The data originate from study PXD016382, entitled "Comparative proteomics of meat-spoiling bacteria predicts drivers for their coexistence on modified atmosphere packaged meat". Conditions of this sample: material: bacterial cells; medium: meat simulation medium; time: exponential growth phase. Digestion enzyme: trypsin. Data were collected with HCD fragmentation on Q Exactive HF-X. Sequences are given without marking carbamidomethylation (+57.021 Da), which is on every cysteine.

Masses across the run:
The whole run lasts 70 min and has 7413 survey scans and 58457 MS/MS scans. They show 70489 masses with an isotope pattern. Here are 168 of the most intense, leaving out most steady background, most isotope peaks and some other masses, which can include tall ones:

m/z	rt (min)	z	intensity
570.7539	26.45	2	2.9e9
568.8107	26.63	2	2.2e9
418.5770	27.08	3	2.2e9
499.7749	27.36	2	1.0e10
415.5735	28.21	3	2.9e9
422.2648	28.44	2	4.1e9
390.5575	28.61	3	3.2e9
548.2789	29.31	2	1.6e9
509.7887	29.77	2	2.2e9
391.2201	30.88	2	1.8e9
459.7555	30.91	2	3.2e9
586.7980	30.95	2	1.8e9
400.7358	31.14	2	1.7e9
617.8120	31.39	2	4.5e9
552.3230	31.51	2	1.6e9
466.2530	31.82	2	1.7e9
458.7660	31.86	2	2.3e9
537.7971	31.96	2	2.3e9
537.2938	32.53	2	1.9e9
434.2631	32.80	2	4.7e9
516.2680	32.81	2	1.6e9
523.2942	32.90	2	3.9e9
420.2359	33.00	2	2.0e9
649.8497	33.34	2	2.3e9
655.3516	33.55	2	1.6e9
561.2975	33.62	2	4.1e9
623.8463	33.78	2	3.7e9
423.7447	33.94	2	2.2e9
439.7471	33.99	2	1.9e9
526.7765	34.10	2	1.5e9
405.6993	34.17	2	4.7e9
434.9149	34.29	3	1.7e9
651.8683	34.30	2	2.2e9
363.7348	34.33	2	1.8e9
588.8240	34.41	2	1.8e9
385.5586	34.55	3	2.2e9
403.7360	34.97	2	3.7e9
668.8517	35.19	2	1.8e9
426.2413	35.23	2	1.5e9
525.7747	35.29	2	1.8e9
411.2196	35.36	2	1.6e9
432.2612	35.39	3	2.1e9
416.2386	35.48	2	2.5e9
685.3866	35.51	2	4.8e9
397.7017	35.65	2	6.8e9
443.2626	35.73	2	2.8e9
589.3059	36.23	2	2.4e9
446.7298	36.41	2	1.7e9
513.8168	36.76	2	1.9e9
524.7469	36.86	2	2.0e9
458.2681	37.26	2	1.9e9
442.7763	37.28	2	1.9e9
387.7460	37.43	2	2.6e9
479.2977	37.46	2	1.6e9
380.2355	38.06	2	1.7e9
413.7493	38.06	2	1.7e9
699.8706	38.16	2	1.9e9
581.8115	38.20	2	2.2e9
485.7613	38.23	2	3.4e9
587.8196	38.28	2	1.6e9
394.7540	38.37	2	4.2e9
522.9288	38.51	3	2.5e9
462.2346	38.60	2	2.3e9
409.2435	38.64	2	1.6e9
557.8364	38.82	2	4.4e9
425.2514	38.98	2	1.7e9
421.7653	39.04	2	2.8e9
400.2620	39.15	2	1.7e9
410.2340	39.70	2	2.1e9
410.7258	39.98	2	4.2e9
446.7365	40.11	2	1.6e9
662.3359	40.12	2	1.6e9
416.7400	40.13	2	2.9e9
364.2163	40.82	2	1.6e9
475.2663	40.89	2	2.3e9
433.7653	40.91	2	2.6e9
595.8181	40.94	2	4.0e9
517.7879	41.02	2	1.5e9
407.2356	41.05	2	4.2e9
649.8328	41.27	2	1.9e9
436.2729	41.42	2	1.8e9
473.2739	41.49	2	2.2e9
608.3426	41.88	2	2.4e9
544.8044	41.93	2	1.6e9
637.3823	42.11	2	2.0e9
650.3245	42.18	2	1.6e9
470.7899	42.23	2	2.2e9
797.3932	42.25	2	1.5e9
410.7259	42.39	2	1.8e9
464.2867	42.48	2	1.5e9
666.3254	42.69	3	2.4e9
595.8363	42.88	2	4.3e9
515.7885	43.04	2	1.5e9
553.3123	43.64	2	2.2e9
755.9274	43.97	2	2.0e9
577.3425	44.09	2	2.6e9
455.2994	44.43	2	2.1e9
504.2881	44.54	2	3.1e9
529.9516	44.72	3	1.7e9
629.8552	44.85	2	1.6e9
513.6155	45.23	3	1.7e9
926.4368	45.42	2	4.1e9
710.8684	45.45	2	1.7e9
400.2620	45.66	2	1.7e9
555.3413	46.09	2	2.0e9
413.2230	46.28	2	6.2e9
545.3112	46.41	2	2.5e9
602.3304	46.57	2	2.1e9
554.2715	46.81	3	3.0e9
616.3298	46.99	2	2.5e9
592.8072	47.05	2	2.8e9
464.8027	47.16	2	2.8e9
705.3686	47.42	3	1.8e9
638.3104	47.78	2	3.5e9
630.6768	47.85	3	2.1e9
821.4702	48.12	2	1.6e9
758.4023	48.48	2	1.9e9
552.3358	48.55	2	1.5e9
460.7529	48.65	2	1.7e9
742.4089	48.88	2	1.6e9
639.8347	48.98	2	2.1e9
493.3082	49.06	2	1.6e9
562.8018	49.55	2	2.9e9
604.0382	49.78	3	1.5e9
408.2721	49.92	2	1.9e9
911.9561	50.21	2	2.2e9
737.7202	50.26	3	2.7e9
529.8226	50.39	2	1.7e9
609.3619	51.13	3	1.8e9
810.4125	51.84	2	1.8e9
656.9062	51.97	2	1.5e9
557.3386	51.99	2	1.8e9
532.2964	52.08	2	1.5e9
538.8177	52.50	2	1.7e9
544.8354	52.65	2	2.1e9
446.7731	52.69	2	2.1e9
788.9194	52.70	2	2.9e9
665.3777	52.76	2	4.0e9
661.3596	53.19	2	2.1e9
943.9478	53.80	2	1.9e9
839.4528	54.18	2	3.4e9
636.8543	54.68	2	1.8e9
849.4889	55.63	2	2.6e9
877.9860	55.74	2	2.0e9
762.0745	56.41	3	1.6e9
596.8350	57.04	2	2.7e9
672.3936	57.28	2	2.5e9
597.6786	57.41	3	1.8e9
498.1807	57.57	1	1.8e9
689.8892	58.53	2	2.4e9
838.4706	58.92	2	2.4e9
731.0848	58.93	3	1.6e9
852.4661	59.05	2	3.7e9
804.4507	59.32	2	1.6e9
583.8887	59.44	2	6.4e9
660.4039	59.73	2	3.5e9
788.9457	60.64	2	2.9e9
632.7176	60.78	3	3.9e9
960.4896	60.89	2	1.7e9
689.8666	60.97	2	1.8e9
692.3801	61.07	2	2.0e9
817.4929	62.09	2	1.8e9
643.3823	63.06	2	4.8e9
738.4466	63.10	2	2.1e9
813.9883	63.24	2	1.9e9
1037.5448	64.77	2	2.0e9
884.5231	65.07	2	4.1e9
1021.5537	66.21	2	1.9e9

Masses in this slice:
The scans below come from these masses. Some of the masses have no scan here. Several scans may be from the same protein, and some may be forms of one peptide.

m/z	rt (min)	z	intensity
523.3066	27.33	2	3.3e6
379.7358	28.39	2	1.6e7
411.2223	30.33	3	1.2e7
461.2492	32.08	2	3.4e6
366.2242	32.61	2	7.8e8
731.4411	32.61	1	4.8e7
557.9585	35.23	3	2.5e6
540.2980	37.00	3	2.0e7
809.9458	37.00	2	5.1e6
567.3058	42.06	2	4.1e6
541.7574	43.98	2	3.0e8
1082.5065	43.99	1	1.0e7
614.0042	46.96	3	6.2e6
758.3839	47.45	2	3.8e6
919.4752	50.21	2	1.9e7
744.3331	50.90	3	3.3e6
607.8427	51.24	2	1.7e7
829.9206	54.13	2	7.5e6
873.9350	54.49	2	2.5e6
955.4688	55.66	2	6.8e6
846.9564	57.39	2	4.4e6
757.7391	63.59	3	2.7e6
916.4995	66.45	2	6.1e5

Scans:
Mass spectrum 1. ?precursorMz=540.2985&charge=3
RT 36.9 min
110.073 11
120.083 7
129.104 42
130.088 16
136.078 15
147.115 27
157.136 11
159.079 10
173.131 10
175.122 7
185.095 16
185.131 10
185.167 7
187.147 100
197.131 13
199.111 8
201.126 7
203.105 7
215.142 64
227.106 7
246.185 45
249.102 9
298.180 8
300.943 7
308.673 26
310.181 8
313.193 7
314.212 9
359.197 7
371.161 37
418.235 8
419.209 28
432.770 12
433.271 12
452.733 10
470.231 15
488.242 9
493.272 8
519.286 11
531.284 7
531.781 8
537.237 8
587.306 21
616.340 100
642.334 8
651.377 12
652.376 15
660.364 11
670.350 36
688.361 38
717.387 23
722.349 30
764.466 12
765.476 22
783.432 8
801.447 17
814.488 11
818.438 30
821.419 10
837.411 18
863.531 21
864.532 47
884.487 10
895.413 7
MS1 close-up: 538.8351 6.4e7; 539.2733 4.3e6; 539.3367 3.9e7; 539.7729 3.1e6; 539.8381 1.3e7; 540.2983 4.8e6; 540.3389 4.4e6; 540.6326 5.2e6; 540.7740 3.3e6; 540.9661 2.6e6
Marked peaks: 147.115 -> y1 +K | 246.185 -> y2 +V | 418.235 -> y4 +GD | 519.286 -> y5 +T | 616.340 -> y6 +P | 308.673 -> y6++ | 717.387 -> y7 +T | 359.197 -> y7++ | 818.438 -> y8 +T | 488.242 -> b4 | 587.306 -> b5 +V | 688.361 -> b6 +T | 801.447 -> b7 +I | 129.104 -> y1-H2O | 130.088 -> y1-NH3 | 185.095 -> b3-H2O++ | 470.231 -> b4-H2O | 670.350 -> b6-H2O | 783.432 -> b7-H2O | 884.487 -> b8-H2O | 493.272 -> b9-H2O++ | 660.364 -> a6 | 314.212 -> int VTI | 371.161 -> int PTGD
Peptide: KEETVTITTPTGDVK
Assignment confidence: confident
From: ABC transporter (CNY62_05450, A0A1D2KLY8)

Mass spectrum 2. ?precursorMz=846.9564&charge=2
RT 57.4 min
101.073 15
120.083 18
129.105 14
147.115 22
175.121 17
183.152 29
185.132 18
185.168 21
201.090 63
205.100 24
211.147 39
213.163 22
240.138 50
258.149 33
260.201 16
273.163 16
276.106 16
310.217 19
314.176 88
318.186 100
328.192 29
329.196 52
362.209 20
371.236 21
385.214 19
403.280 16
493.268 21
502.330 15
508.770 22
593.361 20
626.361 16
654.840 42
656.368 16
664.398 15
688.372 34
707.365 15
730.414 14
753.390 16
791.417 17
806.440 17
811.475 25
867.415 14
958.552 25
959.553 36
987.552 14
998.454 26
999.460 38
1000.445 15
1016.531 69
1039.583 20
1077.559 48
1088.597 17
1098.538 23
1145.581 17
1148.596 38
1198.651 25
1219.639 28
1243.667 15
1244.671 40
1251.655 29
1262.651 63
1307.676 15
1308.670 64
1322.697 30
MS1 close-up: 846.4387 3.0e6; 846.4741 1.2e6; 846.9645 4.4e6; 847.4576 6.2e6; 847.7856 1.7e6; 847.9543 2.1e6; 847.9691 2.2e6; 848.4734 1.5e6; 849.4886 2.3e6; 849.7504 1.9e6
Marked peaks: 147.115 -> y1 +K | 260.201 -> y2 +L | 502.330 -> y4 +EL | 987.552 -> y8 | 1262.651 -> y11 +GAM[+15.9949] | 688.372 -> y12++ +I | 205.100 -> b2 +FG | 318.186 -> b3 +I | 129.105 -> y1-H2O | 1198.651 -> y11-CH4SO | 656.368 -> y12-CH4SO++ | 101.073 -> Q immonium | 120.083 -> F immonium
Peptide: FGIIGAM[+15.9949]QEEVELLK
Assignment confidence: probable
From: 5'-methylthioadenosine/S-adenosylhomocysteine nucleosidase (mtnN, A0A1D2L038)
Probable co-eluting peptide: AELAPLVMDYM[+15.9949]IPGR, 2+, precursor 846.44. Ions: 175.121 -> y1 | 201.090 -> b2 | 314.176 -> b3 | 329.196 -> y3 | 385.214 -> b4 | 867.415 -> y7 | 998.454 -> y8 | 1307.676 -> y11

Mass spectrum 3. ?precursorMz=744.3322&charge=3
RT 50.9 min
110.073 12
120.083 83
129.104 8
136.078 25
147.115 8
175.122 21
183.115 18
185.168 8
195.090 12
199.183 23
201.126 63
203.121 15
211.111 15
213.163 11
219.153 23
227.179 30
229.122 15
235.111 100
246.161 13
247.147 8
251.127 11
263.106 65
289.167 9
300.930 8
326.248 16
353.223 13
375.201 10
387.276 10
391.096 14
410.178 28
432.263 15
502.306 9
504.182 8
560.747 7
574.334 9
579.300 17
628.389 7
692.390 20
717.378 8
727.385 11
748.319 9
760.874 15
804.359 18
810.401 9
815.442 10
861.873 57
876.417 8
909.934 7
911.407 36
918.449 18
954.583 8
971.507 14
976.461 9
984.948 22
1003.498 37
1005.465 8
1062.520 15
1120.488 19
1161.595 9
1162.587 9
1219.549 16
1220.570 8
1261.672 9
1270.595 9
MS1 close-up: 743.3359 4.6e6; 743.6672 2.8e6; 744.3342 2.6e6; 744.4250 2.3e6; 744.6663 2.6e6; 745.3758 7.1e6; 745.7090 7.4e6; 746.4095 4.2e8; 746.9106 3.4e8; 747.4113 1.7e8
Marked peaks: 175.122 -> y1 +R | 246.161 -> y2 +A | 375.201 -> y3 +E | 748.319 -> y6 +EED | 876.417 -> y7 +K | 1005.465 -> y8 +E | 1120.488 -> y9 +D | 560.747 -> y9++ | 1219.549 -> y10 +V | 804.359 -> y13++ +CDI | 861.873 -> y14++ +D | 911.407 -> y15++ +V | 984.948 -> y16++ +F | 263.106 -> b2 +DF | 410.178 -> b3 +F | 235.111 -> a2 | 185.168 -> int IV-CO | 201.126 -> int DI-CO | 213.163 -> int IV | 219.153 -> int FV-CO | 229.122 -> int DI | 247.147 -> int FV | 391.096 -> int DCD | 504.182 -> int DCDI | 120.083 -> F immonium
Peptide: DFFVDCDIVDEKEEDEAR
Assignment confidence: confident
From: ParB/Sulfiredoxin domain-containing protein (BTBSAS_110072, A0A2X0QEM9)

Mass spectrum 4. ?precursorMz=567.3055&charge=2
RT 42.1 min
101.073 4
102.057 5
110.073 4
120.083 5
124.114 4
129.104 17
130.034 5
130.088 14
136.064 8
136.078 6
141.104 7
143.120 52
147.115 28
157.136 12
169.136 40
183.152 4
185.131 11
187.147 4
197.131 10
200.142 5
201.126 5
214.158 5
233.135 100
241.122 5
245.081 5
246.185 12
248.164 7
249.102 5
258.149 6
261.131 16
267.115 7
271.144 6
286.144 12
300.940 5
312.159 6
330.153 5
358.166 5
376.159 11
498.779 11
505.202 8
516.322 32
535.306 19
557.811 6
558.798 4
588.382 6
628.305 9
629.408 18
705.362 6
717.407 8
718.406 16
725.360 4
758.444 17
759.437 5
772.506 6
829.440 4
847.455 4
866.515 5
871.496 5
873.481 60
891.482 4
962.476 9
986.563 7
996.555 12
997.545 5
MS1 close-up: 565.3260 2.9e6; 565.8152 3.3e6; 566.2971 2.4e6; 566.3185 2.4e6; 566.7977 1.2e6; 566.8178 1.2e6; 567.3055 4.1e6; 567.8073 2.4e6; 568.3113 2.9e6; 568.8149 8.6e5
Marked peaks: 147.115 -> y1 +K | 246.185 -> y2 +V | 516.322 -> y5 +GNV | 629.408 -> y6 +I | 873.481 -> y8 +DE | 986.563 -> y9 +I | 261.131 -> b2 +M[+15.9949]I | 376.159 -> b3 +D | 505.202 -> b4 +E | 129.104 -> y1-H2O | 130.088 -> y1-NH3 | 197.131 -> b2-CH4SO | 312.159 -> b3-CH4SO | 725.360 -> b7-CH4SO | 233.135 -> a2 | 535.306 -> parent-CH4SO++ | 558.798 -> parent-NH3++ | 245.081 -> int DE | 271.144 -> int GNV | 358.166 -> int IDE | 102.057 -> E immonium
Peptide: M[+15.9949]IDEIGNVVK
Assignment confidence: confident
From: ABC transporter (CNY62_05450, A0A1D2KLY8)

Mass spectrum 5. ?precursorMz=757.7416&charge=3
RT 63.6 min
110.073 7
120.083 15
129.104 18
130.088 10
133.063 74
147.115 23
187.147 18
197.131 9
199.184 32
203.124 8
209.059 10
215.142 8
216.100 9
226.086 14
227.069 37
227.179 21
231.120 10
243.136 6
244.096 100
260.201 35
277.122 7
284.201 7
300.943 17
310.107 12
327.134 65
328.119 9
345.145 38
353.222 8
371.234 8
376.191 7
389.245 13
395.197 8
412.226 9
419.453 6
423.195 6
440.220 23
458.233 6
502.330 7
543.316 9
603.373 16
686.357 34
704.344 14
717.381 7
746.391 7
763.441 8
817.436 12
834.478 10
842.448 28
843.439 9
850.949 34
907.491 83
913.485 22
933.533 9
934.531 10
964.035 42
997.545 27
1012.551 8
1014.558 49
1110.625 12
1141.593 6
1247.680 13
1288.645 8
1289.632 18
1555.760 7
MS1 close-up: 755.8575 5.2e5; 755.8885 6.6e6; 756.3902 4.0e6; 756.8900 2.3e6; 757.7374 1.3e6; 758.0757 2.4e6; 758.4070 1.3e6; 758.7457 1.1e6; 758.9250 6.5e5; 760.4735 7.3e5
Marked peaks: 147.115 -> y1 +K | 260.201 -> y2 +L | 389.245 -> y3 +E | 502.330 -> y4 +L | 763.441 -> y6 +NF | 834.478 -> y7 +A | 997.545 -> y8 +Y | 1110.625 -> y9 +I | 717.381 -> y12++ +GEH | 850.949 -> y15++ +D[-18.0106]GL | 907.491 -> y16++ +I | 964.035 -> y17++ +I | 1014.558 -> y18++ +T | 244.096 -> b2 +DQ | 345.145 -> b3 +T | 458.233 -> b4 +I | 129.104 -> y1-H2O | 130.088 -> y1-NH3 | 371.234 -> y3-H2O | 226.086 -> b2-H2O | 227.069 -> b2-NH3 | 327.134 -> b3-H2O | 328.119 -> b3-NH3 | 440.220 -> b4-H2O | 216.100 -> a2 | 187.147 -> int TI-CO | 197.131 -> int TI-H2O | 199.184 -> int II-CO | 215.142 -> int TI | 227.179 -> int II | 243.136 -> int LE | 110.073 -> H immonium | 120.083 -> F immonium
Peptide: DQTIID[-18.0106]GLGEHIYANFLELK
Assignment confidence: likely
Other contenders: DQTIIDGLGE[-18.0106]HIYANFLELK (unlikely)
The site of the modification is ambiguous.
From: Glutamine synthetase (glnA, A0A1D2LWE1), if the peptide is right

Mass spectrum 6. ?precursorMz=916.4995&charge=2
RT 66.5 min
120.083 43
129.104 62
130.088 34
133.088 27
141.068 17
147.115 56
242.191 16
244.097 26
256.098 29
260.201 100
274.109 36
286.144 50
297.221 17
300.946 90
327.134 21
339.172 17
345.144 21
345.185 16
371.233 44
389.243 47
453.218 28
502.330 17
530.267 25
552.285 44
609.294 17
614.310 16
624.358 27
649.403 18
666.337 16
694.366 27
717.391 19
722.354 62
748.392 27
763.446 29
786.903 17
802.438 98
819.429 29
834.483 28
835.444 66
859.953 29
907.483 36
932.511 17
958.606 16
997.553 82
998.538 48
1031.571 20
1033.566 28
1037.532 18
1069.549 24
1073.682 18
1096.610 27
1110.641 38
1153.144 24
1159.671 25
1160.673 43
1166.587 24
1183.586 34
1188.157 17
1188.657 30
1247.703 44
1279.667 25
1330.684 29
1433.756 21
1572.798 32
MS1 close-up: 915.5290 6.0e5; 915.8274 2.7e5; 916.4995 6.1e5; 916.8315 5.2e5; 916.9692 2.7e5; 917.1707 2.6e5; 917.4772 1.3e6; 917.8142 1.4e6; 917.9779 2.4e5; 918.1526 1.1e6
Marked peaks: 147.115 -> y1 +K | 260.201 -> y2 +L | 389.243 -> y3 +E | 502.330 -> y4 +L | 649.403 -> y5 +F | 763.446 -> y6 +N | 834.483 -> y7 +A | 997.553 -> y8 +Y | 1110.641 -> y9 +I | 1247.703 -> y10 +H | 624.358 -> y10++ | 1433.756 -> y12 +GE | 717.391 -> y12++ | 802.438 -> y14++ +GL | 859.953 -> y15++ +D | 286.144 -> b3 +IDG | 722.354 -> b7 | 835.444 -> b8 +I | 1069.549 -> b10 +YA | 1183.586 -> b11 +N | 1572.798 -> b14 +FLE | 786.903 -> b14++ | 129.104 -> y1-H2O | 130.088 -> y1-NH3 | 242.191 -> y2-H2O | 371.233 -> y3-H2O | 694.366 -> a7 | 907.483 -> parent-H2O++ | 120.083 -> F immonium
Peptide: IDGLGEHIYANFLELK
Assignment confidence: confident
From: Glutamine synthetase (glnA, A0A1D2LWE1)

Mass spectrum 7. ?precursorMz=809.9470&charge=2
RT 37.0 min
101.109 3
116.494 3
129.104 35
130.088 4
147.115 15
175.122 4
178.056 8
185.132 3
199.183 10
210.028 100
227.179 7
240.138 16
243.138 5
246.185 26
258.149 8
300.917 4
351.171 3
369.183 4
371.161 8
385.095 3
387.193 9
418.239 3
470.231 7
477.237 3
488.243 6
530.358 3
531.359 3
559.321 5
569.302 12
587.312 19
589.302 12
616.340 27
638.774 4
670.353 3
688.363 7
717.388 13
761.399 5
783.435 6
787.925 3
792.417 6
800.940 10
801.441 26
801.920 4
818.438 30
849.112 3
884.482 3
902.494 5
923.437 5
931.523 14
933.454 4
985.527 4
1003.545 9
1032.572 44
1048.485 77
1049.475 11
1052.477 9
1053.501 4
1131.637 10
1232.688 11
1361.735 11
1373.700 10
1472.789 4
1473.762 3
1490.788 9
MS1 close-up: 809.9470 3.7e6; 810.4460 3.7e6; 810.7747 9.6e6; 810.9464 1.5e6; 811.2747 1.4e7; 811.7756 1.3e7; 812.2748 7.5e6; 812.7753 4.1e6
The same neutral mass as scan 1, in a different charge state and at about the same time. The peaks in common include scan 1's b6, b7, y1, y2, y4, y6, y7 and y8.
Marked peaks: 147.115 -> y1 +K | 246.185 -> y2 +V | 418.239 -> y4 +GD | 616.340 -> y6 +PT | 717.388 -> y7 +T | 818.438 -> y8 +T | 931.523 -> y9 +I | 1032.572 -> y10 +T | 1131.637 -> y11 +V | 1232.688 -> y12 +T | 1361.735 -> y13 +E | 1490.788 -> y14 +E | 258.149 -> b2 +KE | 387.193 -> b3 +E | 488.243 -> b4 +T | 587.312 -> b5 +V | 688.363 -> b6 +T | 801.441 -> b7 +I | 902.494 -> b8 +T | 1003.545 -> b9 +T | 1373.700 -> b13 | 129.104 -> y1-H2O | 130.088 -> y1-NH3 | 1473.762 -> y14-NH3 | 240.138 -> b2-H2O | 369.183 -> b3-H2O | 470.231 -> b4-H2O | 569.302 -> b5-H2O | 670.353 -> b6-H2O | 783.435 -> b7-H2O | 884.482 -> b8-H2O | 985.527 -> b9-H2O | 101.109 -> a1 | 559.321 -> a5 | 800.940 -> parent-H2O++ | 371.161 -> int PTGD
Peptide: KEETVTITTPTGDVK
Assignment confidence: confident
From: ABC transporter (CNY62_05450, A0A1D2KLY8)

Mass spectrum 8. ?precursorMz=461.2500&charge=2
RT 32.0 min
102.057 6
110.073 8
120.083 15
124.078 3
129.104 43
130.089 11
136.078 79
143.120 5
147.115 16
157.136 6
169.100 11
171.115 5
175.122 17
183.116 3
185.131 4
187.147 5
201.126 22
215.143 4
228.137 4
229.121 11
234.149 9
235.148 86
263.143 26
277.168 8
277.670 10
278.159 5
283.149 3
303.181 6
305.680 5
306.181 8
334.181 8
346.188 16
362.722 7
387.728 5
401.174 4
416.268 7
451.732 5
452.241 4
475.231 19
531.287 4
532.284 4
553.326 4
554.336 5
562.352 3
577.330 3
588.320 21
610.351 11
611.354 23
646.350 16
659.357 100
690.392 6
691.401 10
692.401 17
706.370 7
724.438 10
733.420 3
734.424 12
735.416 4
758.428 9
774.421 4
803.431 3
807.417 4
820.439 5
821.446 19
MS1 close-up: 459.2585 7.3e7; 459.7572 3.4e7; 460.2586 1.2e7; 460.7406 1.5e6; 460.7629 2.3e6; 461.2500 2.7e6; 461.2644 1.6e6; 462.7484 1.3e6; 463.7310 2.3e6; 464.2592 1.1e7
Marked peaks: 175.122 -> y1 +R | 346.188 -> y3 +GN | 475.231 -> y4 +E | 588.320 -> y5 +L | 659.357 -> y6 +A | 758.428 -> y7 +V | 263.143 -> b2 +YV | 334.181 -> b3 +A | 235.148 -> a2 | 452.241 -> parent-H2O++ | 143.120 -> int VA-CO | 157.136 -> int AL-CO | 171.115 -> int VA | 185.131 -> int AL | 102.057 -> E immonium | 136.078 -> Y immonium
Peptide: YVALEGNR
Assignment confidence: confident
From: ParB/Sulfiredoxin domain-containing protein (BTBSAS_110072, A0A2X0QEM9)

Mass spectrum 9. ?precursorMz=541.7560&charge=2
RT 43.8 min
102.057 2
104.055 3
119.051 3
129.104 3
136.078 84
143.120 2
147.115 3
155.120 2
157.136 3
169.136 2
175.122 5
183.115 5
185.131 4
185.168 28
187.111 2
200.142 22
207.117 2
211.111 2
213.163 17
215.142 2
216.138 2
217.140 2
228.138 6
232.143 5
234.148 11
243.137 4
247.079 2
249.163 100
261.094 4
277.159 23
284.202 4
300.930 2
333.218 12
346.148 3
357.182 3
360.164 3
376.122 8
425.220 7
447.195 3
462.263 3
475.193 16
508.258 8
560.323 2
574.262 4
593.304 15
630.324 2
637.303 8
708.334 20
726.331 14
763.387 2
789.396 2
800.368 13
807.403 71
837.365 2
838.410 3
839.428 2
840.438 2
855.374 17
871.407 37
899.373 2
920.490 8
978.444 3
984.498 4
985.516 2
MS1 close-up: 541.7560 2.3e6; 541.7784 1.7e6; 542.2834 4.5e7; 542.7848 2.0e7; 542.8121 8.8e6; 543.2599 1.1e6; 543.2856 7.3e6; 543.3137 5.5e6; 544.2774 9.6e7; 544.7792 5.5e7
Marked peaks: 175.122 -> y1 +R | 425.220 -> y3 +SY | 726.331 -> y5 +WD | 855.374 -> y6 +E | 228.138 -> b2 +NL | 357.182 -> b3 +E | 837.365 -> y6-H2O | 211.111 -> b2-NH3 | 200.142 -> a2 | 102.057 -> E immonium | 136.078 -> Y immonium
Peptide: NLEWDSYR
Assignment confidence: probable
From: Glutamine synthetase (glnA, A0A1D2LWE1)
Probable co-eluting peptide: VLAYEFEGR, 2+, precursor 542.29. Ions: 213.163 -> b2 | 232.143 -> y2 | 284.202 -> b3 | 508.258 -> y4 | 637.303 -> y5 | 800.368 -> y6 | 871.407 -> y7 | 984.498 -> y8

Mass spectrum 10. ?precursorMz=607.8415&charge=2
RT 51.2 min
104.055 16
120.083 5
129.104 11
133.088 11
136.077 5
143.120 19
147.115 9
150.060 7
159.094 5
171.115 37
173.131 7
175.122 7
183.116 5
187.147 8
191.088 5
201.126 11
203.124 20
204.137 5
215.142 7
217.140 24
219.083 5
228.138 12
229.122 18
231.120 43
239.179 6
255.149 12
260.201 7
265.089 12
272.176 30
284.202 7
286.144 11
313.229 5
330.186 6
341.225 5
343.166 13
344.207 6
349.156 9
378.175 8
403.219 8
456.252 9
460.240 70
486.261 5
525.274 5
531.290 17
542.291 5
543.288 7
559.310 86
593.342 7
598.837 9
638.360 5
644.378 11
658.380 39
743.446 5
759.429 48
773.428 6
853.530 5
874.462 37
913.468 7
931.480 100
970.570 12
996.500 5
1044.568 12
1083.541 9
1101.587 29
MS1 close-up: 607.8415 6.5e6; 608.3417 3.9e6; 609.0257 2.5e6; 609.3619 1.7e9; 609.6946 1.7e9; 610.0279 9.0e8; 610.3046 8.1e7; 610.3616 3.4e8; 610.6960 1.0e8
Marked peaks: 175.122 -> y1 +R | 272.176 -> y2 +P | 403.219 -> y3 +M | 460.240 -> y4 +G | 559.310 -> y5 +V | 658.380 -> y6 +V | 759.429 -> y7 +T | 874.462 -> y8 +D | 931.480 -> y9 +G | 1044.568 -> y10 +L | 1101.587 -> y11 +G | 171.115 -> b2 +LG | 284.202 -> b3 +L | 341.225 -> b4 +G | 456.252 -> b5 +D | 255.149 -> y2-NH3 | 913.468 -> y9-H2O | 542.291 -> y11-H2O++ | 638.360 -> b7-H2O | 143.120 -> a2 | 313.229 -> a4 | 598.837 -> parent-H2O++ | 173.131 -> int TV-CO | 183.116 -> int TV-H2O | 201.126 -> int TV | 228.138 -> int GLG | 286.144 -> int LGD | 343.166 -> int GLGD | 104.055 -> M immonium
Peptide: LGLGDTVVGMPR
Assignment confidence: confident
From: ABC transporter (CNY62_05450, A0A1D2KLY8)

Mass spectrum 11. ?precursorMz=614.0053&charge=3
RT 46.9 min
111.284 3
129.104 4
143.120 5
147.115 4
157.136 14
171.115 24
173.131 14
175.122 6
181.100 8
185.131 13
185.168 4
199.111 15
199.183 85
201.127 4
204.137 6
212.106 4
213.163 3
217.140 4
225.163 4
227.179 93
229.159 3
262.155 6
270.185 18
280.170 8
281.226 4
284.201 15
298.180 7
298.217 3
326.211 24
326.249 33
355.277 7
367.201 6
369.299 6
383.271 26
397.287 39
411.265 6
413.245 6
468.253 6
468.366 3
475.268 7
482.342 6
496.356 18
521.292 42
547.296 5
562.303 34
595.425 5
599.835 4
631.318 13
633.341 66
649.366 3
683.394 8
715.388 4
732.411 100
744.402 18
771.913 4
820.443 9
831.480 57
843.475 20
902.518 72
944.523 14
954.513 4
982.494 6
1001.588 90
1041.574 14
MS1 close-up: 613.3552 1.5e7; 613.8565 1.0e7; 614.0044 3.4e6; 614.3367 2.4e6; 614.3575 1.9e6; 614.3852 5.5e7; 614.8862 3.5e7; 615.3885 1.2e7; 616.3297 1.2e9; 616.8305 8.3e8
Marked peaks: none
Peptide: no confident match

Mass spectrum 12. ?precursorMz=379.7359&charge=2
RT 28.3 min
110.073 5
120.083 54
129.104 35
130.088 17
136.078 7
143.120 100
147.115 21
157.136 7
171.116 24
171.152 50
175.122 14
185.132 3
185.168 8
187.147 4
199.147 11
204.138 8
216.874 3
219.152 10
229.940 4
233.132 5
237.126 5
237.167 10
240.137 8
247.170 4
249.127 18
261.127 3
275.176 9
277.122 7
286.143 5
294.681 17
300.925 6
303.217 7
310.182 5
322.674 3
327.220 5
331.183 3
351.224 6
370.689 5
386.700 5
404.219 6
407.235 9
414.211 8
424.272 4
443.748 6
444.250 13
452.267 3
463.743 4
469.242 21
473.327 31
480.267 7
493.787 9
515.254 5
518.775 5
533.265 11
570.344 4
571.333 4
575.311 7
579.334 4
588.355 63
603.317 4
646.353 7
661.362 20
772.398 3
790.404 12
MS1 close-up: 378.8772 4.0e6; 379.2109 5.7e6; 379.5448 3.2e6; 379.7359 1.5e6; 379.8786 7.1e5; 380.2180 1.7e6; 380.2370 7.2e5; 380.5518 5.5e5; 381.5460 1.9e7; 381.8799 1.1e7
Marked peaks: 175.122 -> y1 +R | 303.217 -> y2 +K | 473.327 -> y4 +GI | 237.167 -> y4++ | 588.355 -> y5 +D | 294.681 -> y5++ | 351.224 -> y6++ +L | 171.116 -> b2 +GL | 286.143 -> b3 +D | 570.344 -> y5-H2O | 571.333 -> y5-NH3 | 143.120 -> a2
Peptide: GLDGIKR
Assignment confidence: probable
From: Glutamine synthetase (glnA, A0A1D2LWE1)

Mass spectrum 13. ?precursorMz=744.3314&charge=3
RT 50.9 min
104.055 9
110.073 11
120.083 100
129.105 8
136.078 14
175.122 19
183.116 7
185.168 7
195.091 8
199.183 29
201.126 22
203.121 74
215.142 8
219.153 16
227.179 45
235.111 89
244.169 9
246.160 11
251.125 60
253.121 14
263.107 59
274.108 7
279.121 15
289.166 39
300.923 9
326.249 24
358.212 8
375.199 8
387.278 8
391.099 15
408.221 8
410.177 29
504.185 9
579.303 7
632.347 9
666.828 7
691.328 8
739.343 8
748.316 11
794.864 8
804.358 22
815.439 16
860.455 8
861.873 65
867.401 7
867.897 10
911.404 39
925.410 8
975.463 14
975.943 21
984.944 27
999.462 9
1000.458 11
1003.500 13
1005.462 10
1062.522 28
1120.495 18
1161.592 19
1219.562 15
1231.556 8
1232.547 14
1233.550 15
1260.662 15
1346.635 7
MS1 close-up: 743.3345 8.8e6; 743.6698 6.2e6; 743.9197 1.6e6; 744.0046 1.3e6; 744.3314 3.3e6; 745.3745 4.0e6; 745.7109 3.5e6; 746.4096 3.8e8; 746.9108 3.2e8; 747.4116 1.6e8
Same precursor as scan 3 and at about the same time. Shared peaks include that scan's y6, y8, y9, y10, y13++, y14++, y15++ and y16++.
Marked peaks: 175.122 -> y1 +R | 246.160 -> y2 +A | 748.316 -> y6 | 1005.462 -> y8 +EK | 1120.495 -> y9 +D | 1219.562 -> y10 +V | 666.828 -> y11++ +I | 804.358 -> y13++ +CD | 861.873 -> y14++ +D | 911.404 -> y15++ +V | 984.944 -> y16++ +F | 263.107 -> b2 +DF | 410.177 -> b3 +F | 975.943 -> y16-H2O++ | 235.111 -> a2 | 391.099 -> int DCD | 504.185 -> int DCDI | 120.083 -> F immonium
Peptide: DFFVDCDIVDEKEEDEAR
Assignment confidence: confident
From: ParB/Sulfiredoxin domain-containing protein (BTBSAS_110072, A0A2X0QEM9)

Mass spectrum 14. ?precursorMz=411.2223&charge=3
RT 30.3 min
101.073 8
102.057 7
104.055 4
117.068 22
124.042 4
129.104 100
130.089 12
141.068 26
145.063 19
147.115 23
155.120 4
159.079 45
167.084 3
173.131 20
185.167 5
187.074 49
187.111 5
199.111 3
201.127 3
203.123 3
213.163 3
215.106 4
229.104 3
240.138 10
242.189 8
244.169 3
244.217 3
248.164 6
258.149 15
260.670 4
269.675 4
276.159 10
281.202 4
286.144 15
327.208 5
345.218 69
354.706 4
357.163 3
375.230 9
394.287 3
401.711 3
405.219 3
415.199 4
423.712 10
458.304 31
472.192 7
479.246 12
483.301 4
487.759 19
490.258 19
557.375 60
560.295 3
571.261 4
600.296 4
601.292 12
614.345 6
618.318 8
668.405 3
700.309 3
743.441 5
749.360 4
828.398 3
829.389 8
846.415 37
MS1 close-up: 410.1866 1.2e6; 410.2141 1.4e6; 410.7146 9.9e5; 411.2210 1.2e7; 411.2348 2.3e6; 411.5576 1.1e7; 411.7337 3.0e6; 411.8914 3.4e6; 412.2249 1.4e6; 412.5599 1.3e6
Marked peaks: 147.115 -> y1 +K | 276.159 -> y2 +E | 846.415 -> y6 | 423.712 -> y6++ | 258.149 -> b5++ | 405.219 -> b7++ +FF | 129.104 -> y1-H2O | 130.089 -> y1-NH3 | 828.398 -> y6-H2O | 829.389 -> y6-NH3 | 415.199 -> y6-NH3++ | 102.057 -> E immonium
Peptide: GKSLEFFFEK
Assignment confidence: possible
From: Abortive infection family protein (RAK27_17075, A0AAW9K0H9, Carnobacterium maltaromaticum), if the peptide is right

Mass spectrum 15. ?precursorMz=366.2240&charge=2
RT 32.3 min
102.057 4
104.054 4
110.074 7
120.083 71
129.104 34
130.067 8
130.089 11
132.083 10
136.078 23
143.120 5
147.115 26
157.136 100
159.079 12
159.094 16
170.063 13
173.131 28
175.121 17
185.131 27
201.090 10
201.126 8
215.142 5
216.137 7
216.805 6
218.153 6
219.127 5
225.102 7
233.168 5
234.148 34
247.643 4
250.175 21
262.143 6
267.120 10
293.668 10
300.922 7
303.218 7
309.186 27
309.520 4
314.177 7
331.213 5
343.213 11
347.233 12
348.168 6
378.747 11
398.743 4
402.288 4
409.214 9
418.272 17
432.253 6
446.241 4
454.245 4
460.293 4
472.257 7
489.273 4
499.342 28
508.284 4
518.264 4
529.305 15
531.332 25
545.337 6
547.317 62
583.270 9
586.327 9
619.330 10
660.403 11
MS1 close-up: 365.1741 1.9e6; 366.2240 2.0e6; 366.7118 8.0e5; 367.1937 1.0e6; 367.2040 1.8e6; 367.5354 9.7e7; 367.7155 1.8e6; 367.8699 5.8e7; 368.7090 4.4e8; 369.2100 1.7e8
Marked peaks: 147.115 -> y1 +K | 234.148 -> y2 +S | 347.233 -> y3 +L | 418.272 -> y4 +A | 547.317 -> y5 +E | 660.403 -> y6 +L | 185.131 -> b2 +AL | 314.177 -> b3 +E | 129.104 -> y1-H2O | 130.089 -> y1-NH3 | 216.137 -> y2-H2O | 201.126 -> y4-NH3++ | 529.305 -> y5-H2O | 157.136 -> a2 | 102.057 -> E immonium
Peptide: ALEALSK
Assignment confidence: confident
From: Glutamine synthetase (glnA, A0A1D2LWE1)

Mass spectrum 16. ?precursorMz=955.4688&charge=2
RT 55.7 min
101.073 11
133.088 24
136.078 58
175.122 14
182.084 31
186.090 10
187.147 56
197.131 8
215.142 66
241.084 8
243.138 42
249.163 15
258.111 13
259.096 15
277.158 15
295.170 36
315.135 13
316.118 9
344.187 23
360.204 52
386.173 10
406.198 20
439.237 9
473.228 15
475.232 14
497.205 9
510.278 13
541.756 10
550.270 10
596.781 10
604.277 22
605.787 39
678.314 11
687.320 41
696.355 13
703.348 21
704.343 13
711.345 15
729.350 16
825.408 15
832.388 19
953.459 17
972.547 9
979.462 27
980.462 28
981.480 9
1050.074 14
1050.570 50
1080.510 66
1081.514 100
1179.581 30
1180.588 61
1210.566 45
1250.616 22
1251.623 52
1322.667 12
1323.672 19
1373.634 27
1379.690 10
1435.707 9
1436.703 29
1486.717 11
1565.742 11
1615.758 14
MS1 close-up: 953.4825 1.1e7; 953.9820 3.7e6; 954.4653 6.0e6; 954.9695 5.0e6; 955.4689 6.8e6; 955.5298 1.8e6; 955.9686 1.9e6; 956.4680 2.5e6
Marked peaks: 182.084 -> y1 +Y | 295.170 -> y2 +L | 439.237 -> b4 | 510.278 -> b5 +A | 696.355 -> b6 +W | 825.408 -> b7 +E | 953.459 -> b8 +Q | 541.756 -> b9++ +E | 1210.566 -> b10 +Q | 605.787 -> b10++ | 1373.634 -> b11 +Y | 687.320 -> b11++ | 1486.717 -> b12 +L | 1615.758 -> b13 +E | 277.158 -> y2-H2O | 596.781 -> b10-H2O++ | 678.314 -> b11-H2O++ | 386.173 -> int QEQ | 101.073 -> Q immonium | 136.078 -> Y immonium
Peptide: TTVHAWEQEQYLELY
Assignment confidence: confident
From: Glutamine synthetase (glnA, A0A1D2LWE1)
Probable co-eluting peptide: TLEEGQAVTFEVEDGQR, 2+, precursor 954.46. Ions: 175.122 -> y1 | 215.142 -> b2 | 344.187 -> b3 | 360.204 -> y3 | 473.228 -> b4 | 475.232 -> y4 | 604.277 -> y5 | 703.348 -> y6 | 729.350 -> b7 | 832.388 -> y7 | 979.462 -> y8 | 1080.510 -> y9 | 1179.581 -> y10 | 1250.616 -> y11 | 1435.707 -> y13

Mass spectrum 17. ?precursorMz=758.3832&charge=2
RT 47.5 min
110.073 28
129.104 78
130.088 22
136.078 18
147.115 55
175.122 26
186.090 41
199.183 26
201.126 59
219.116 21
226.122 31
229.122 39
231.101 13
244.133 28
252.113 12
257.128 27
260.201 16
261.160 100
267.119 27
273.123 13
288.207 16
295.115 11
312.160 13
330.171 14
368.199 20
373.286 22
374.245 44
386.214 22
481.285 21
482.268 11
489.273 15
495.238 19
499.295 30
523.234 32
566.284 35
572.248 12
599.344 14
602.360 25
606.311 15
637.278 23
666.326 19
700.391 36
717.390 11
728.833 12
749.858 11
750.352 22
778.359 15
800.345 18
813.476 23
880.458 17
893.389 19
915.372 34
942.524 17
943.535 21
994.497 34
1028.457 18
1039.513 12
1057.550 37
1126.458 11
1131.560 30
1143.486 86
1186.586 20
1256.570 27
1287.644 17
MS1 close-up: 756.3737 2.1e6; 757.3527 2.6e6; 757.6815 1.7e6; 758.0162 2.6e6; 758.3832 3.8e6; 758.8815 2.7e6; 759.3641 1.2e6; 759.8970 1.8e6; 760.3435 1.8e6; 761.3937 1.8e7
Marked peaks: none
Peptide: unknown

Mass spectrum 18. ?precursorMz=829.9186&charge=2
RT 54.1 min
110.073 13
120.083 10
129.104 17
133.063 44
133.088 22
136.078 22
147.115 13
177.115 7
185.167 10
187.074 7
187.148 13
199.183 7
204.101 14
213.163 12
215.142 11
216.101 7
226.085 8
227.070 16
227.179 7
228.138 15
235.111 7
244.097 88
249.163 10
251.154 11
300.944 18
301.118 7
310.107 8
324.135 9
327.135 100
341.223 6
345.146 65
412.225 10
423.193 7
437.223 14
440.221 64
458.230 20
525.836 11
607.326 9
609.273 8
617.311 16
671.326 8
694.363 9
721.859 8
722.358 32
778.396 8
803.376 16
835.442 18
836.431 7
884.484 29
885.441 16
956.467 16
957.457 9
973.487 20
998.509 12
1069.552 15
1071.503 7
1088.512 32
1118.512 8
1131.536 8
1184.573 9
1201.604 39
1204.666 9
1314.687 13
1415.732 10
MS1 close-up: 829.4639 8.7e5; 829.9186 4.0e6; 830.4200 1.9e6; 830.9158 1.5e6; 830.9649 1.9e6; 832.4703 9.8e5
Marked peaks: 133.063 -> y1 +N | 204.101 -> y2 +A | 617.311 -> y5 +HIY | 803.376 -> y7 +GE | 973.487 -> y9 +GL | 1088.512 -> y10 +D | 1201.604 -> y11 +I | 1314.687 -> y12 +I | 1415.732 -> y13 +T | 244.097 -> b2 +DQ | 345.146 -> b3 +T | 458.230 -> b4 +I | 187.074 -> y2-NH3 | 956.467 -> y9-NH3 | 1071.503 -> y10-NH3 | 1184.573 -> y11-NH3 | 226.085 -> b2-H2O | 227.070 -> b2-NH3 | 327.135 -> b3-H2O | 440.221 -> b4-H2O | 216.101 -> a2 | 187.148 -> int TI-CO | 199.183 -> int II-CO | 215.142 -> int TI | 227.179 -> int II | 228.138 -> int GLG | 235.111 -> int YA | 251.154 -> int HI | 324.135 -> int GEH | 437.223 -> int LGEH | 110.073 -> H immonium | 136.078 -> Y immonium
Peptide: DQTIIDGLGEHIYAN
Assignment confidence: confident
From: Glutamine synthetase (glnA, A0A1D2LWE1)

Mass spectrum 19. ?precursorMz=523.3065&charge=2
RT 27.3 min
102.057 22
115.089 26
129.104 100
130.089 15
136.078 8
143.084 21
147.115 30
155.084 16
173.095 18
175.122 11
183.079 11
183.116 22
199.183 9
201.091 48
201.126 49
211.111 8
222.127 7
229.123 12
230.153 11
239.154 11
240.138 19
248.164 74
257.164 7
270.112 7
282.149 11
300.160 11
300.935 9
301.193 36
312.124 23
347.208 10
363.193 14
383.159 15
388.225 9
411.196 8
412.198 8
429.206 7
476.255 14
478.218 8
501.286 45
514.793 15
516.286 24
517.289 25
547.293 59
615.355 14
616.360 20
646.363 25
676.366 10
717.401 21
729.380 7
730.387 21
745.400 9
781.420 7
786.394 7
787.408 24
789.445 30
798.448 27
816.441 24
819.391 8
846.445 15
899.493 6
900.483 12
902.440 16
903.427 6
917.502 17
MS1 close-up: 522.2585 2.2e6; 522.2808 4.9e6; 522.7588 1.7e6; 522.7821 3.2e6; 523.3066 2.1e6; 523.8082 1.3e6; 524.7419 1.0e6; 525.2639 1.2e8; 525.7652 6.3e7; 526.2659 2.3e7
Marked peaks: 147.115 -> y1 +K | 248.164 -> y2 +T | 363.193 -> y3 +D | 676.366 -> y6 +EAI | 789.445 -> y7 +L | 917.502 -> y8 +Q | 257.164 -> b2 +KQ | 798.448 -> b7 | 899.493 -> b8 +T | 129.104 -> y1-H2O | 130.089 -> y1-NH3 | 230.153 -> y2-H2O | 900.483 -> y8-NH3 | 239.154 -> b2-H2O | 240.138 -> b2-NH3 | 781.420 -> b7-NH3 | 514.793 -> parent-NH3++ | 300.160 -> int AID | 429.206 -> int EAID | 102.057 -> E immonium
Peptide: KQLEAIDTK
Assignment confidence: confident
From: ABC transporter (CNY62_05450, A0A1D2KLY8)

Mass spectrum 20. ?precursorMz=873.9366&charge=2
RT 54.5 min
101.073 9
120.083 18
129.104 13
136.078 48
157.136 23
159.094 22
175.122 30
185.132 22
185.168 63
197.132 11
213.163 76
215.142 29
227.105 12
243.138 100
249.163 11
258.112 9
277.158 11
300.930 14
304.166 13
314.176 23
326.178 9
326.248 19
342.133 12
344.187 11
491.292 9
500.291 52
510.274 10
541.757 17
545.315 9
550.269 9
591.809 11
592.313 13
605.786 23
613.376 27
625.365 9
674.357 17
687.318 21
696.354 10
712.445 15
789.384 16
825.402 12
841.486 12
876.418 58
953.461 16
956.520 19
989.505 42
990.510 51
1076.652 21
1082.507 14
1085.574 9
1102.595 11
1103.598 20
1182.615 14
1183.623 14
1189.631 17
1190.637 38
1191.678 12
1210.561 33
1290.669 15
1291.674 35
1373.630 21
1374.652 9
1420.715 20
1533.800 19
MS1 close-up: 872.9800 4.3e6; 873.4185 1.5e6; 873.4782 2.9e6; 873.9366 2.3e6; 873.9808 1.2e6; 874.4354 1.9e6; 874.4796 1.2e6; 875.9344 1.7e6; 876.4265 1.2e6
Against scan 16, this peptide measures about 163.06 Da lighter. Shared peaks include scan 16's b6, b7, b8, b9++, b10, b10++, b11 and b11++.
Marked peaks: 510.274 -> b5 | 696.354 -> b6 +W | 825.402 -> b7 +E | 953.461 -> b8 +Q | 1082.507 -> b9 +E | 541.757 -> b9++ | 1210.561 -> b10 +Q | 605.786 -> b10++ | 1373.630 -> b11 +Y | 687.318 -> b11++ | 243.138 -> y2-H2O | 101.073 -> Q immonium | 136.078 -> Y immonium | 159.094 -> W immonium
Peptide: TTVHAWEQEQYLEL
Assignment confidence: confident
From: Glutamine synthetase (glnA, A0A1D2LWE1)

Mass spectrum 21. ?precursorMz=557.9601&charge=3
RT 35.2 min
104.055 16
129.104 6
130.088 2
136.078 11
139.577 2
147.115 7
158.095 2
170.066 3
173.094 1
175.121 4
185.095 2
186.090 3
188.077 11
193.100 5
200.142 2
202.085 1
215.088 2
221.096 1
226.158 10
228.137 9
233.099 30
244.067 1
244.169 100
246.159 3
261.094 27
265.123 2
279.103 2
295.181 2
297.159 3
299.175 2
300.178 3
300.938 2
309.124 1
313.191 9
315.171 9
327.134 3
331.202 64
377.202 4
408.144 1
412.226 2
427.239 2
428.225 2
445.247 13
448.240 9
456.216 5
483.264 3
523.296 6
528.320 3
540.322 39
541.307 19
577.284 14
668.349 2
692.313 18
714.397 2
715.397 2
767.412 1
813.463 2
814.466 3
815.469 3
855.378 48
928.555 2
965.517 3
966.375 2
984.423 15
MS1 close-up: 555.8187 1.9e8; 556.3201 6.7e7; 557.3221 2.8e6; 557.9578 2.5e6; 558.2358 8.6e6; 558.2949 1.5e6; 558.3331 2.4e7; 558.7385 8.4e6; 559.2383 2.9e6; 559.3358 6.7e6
Marked peaks: none
Peptide: not identified

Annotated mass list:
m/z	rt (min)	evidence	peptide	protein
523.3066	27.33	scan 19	KQLEAIDTK	ABC transporter (A0A1D2KLY8)
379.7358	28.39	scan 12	GLDGIKR	glnA
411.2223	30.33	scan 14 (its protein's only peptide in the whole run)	GKSLEFFFEK (uncertain)	Abortive infection family protein (A0AAW9K0H9), if the peptide is right (rests on one peptide)
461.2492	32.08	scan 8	YVALEGNR	ParB/Sulfiredoxin domain-containing protein (A0A2X0QEM9)
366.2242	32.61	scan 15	ALEALSK	glnA
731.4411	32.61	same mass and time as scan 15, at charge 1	ALEALSK	glnA
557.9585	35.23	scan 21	unlabelled	-
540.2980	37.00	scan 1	KEETVTITTPTGDVK	ABC transporter (A0A1D2KLY8)
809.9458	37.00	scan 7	KEETVTITTPTGDVK	ABC transporter (A0A1D2KLY8)
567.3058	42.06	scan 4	M[+15.9949]IDEIGNVVK	ABC transporter (A0A1D2KLY8)
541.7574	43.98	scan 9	NLEWDSYR	glnA
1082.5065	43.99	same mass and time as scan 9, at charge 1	NLEWDSYR	glnA
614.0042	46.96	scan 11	unlabelled	-
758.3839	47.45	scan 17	unlabelled	-
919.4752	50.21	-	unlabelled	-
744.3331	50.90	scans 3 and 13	DFFVDCDIVDEKEEDEAR	ParB/Sulfiredoxin domain-containing protein (A0A2X0QEM9)
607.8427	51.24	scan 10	LGLGDTVVGMPR	ABC transporter (A0A1D2KLY8)
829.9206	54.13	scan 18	DQTIIDGLGEHIYAN	glnA
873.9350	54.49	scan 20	TTVHAWEQEQYLEL	glnA
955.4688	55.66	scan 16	TTVHAWEQEQYLELY	glnA
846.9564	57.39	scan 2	FGIIGAM[+15.9949]QEEVELLK	mtnN
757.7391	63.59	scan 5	DQTIID[-18.0106]GLGEHIYANFLELK (uncertain)	glnA, if the peptide is right
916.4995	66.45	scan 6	IDGLGEHIYANFLELK	glnA

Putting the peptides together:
- Scans 1, 4, 7, 10 and 19: 4 peptides of ABC transporter (CNY62_05450, A0A1D2KLY8). These scans cover residues 31-45, 67-78, 167-175 and 302-311 of its 312 residues.
- Scans 3, 8 and 13: 2 peptides of ParB/Sulfiredoxin domain-containing protein (BTBSAS_110072, A0A2X0QEM9). These scans cover residues 74-81 and 111-128 of its 329 residues.
- Scans 6, 9, 12, 15, 16, 18 and 20: 7 peptides of Glutamine synthetase (glnA, A0A1D2LWE1). These scans cover residues 353-359 and 394-443 of its 443 residues. Scan 5 may belong here too.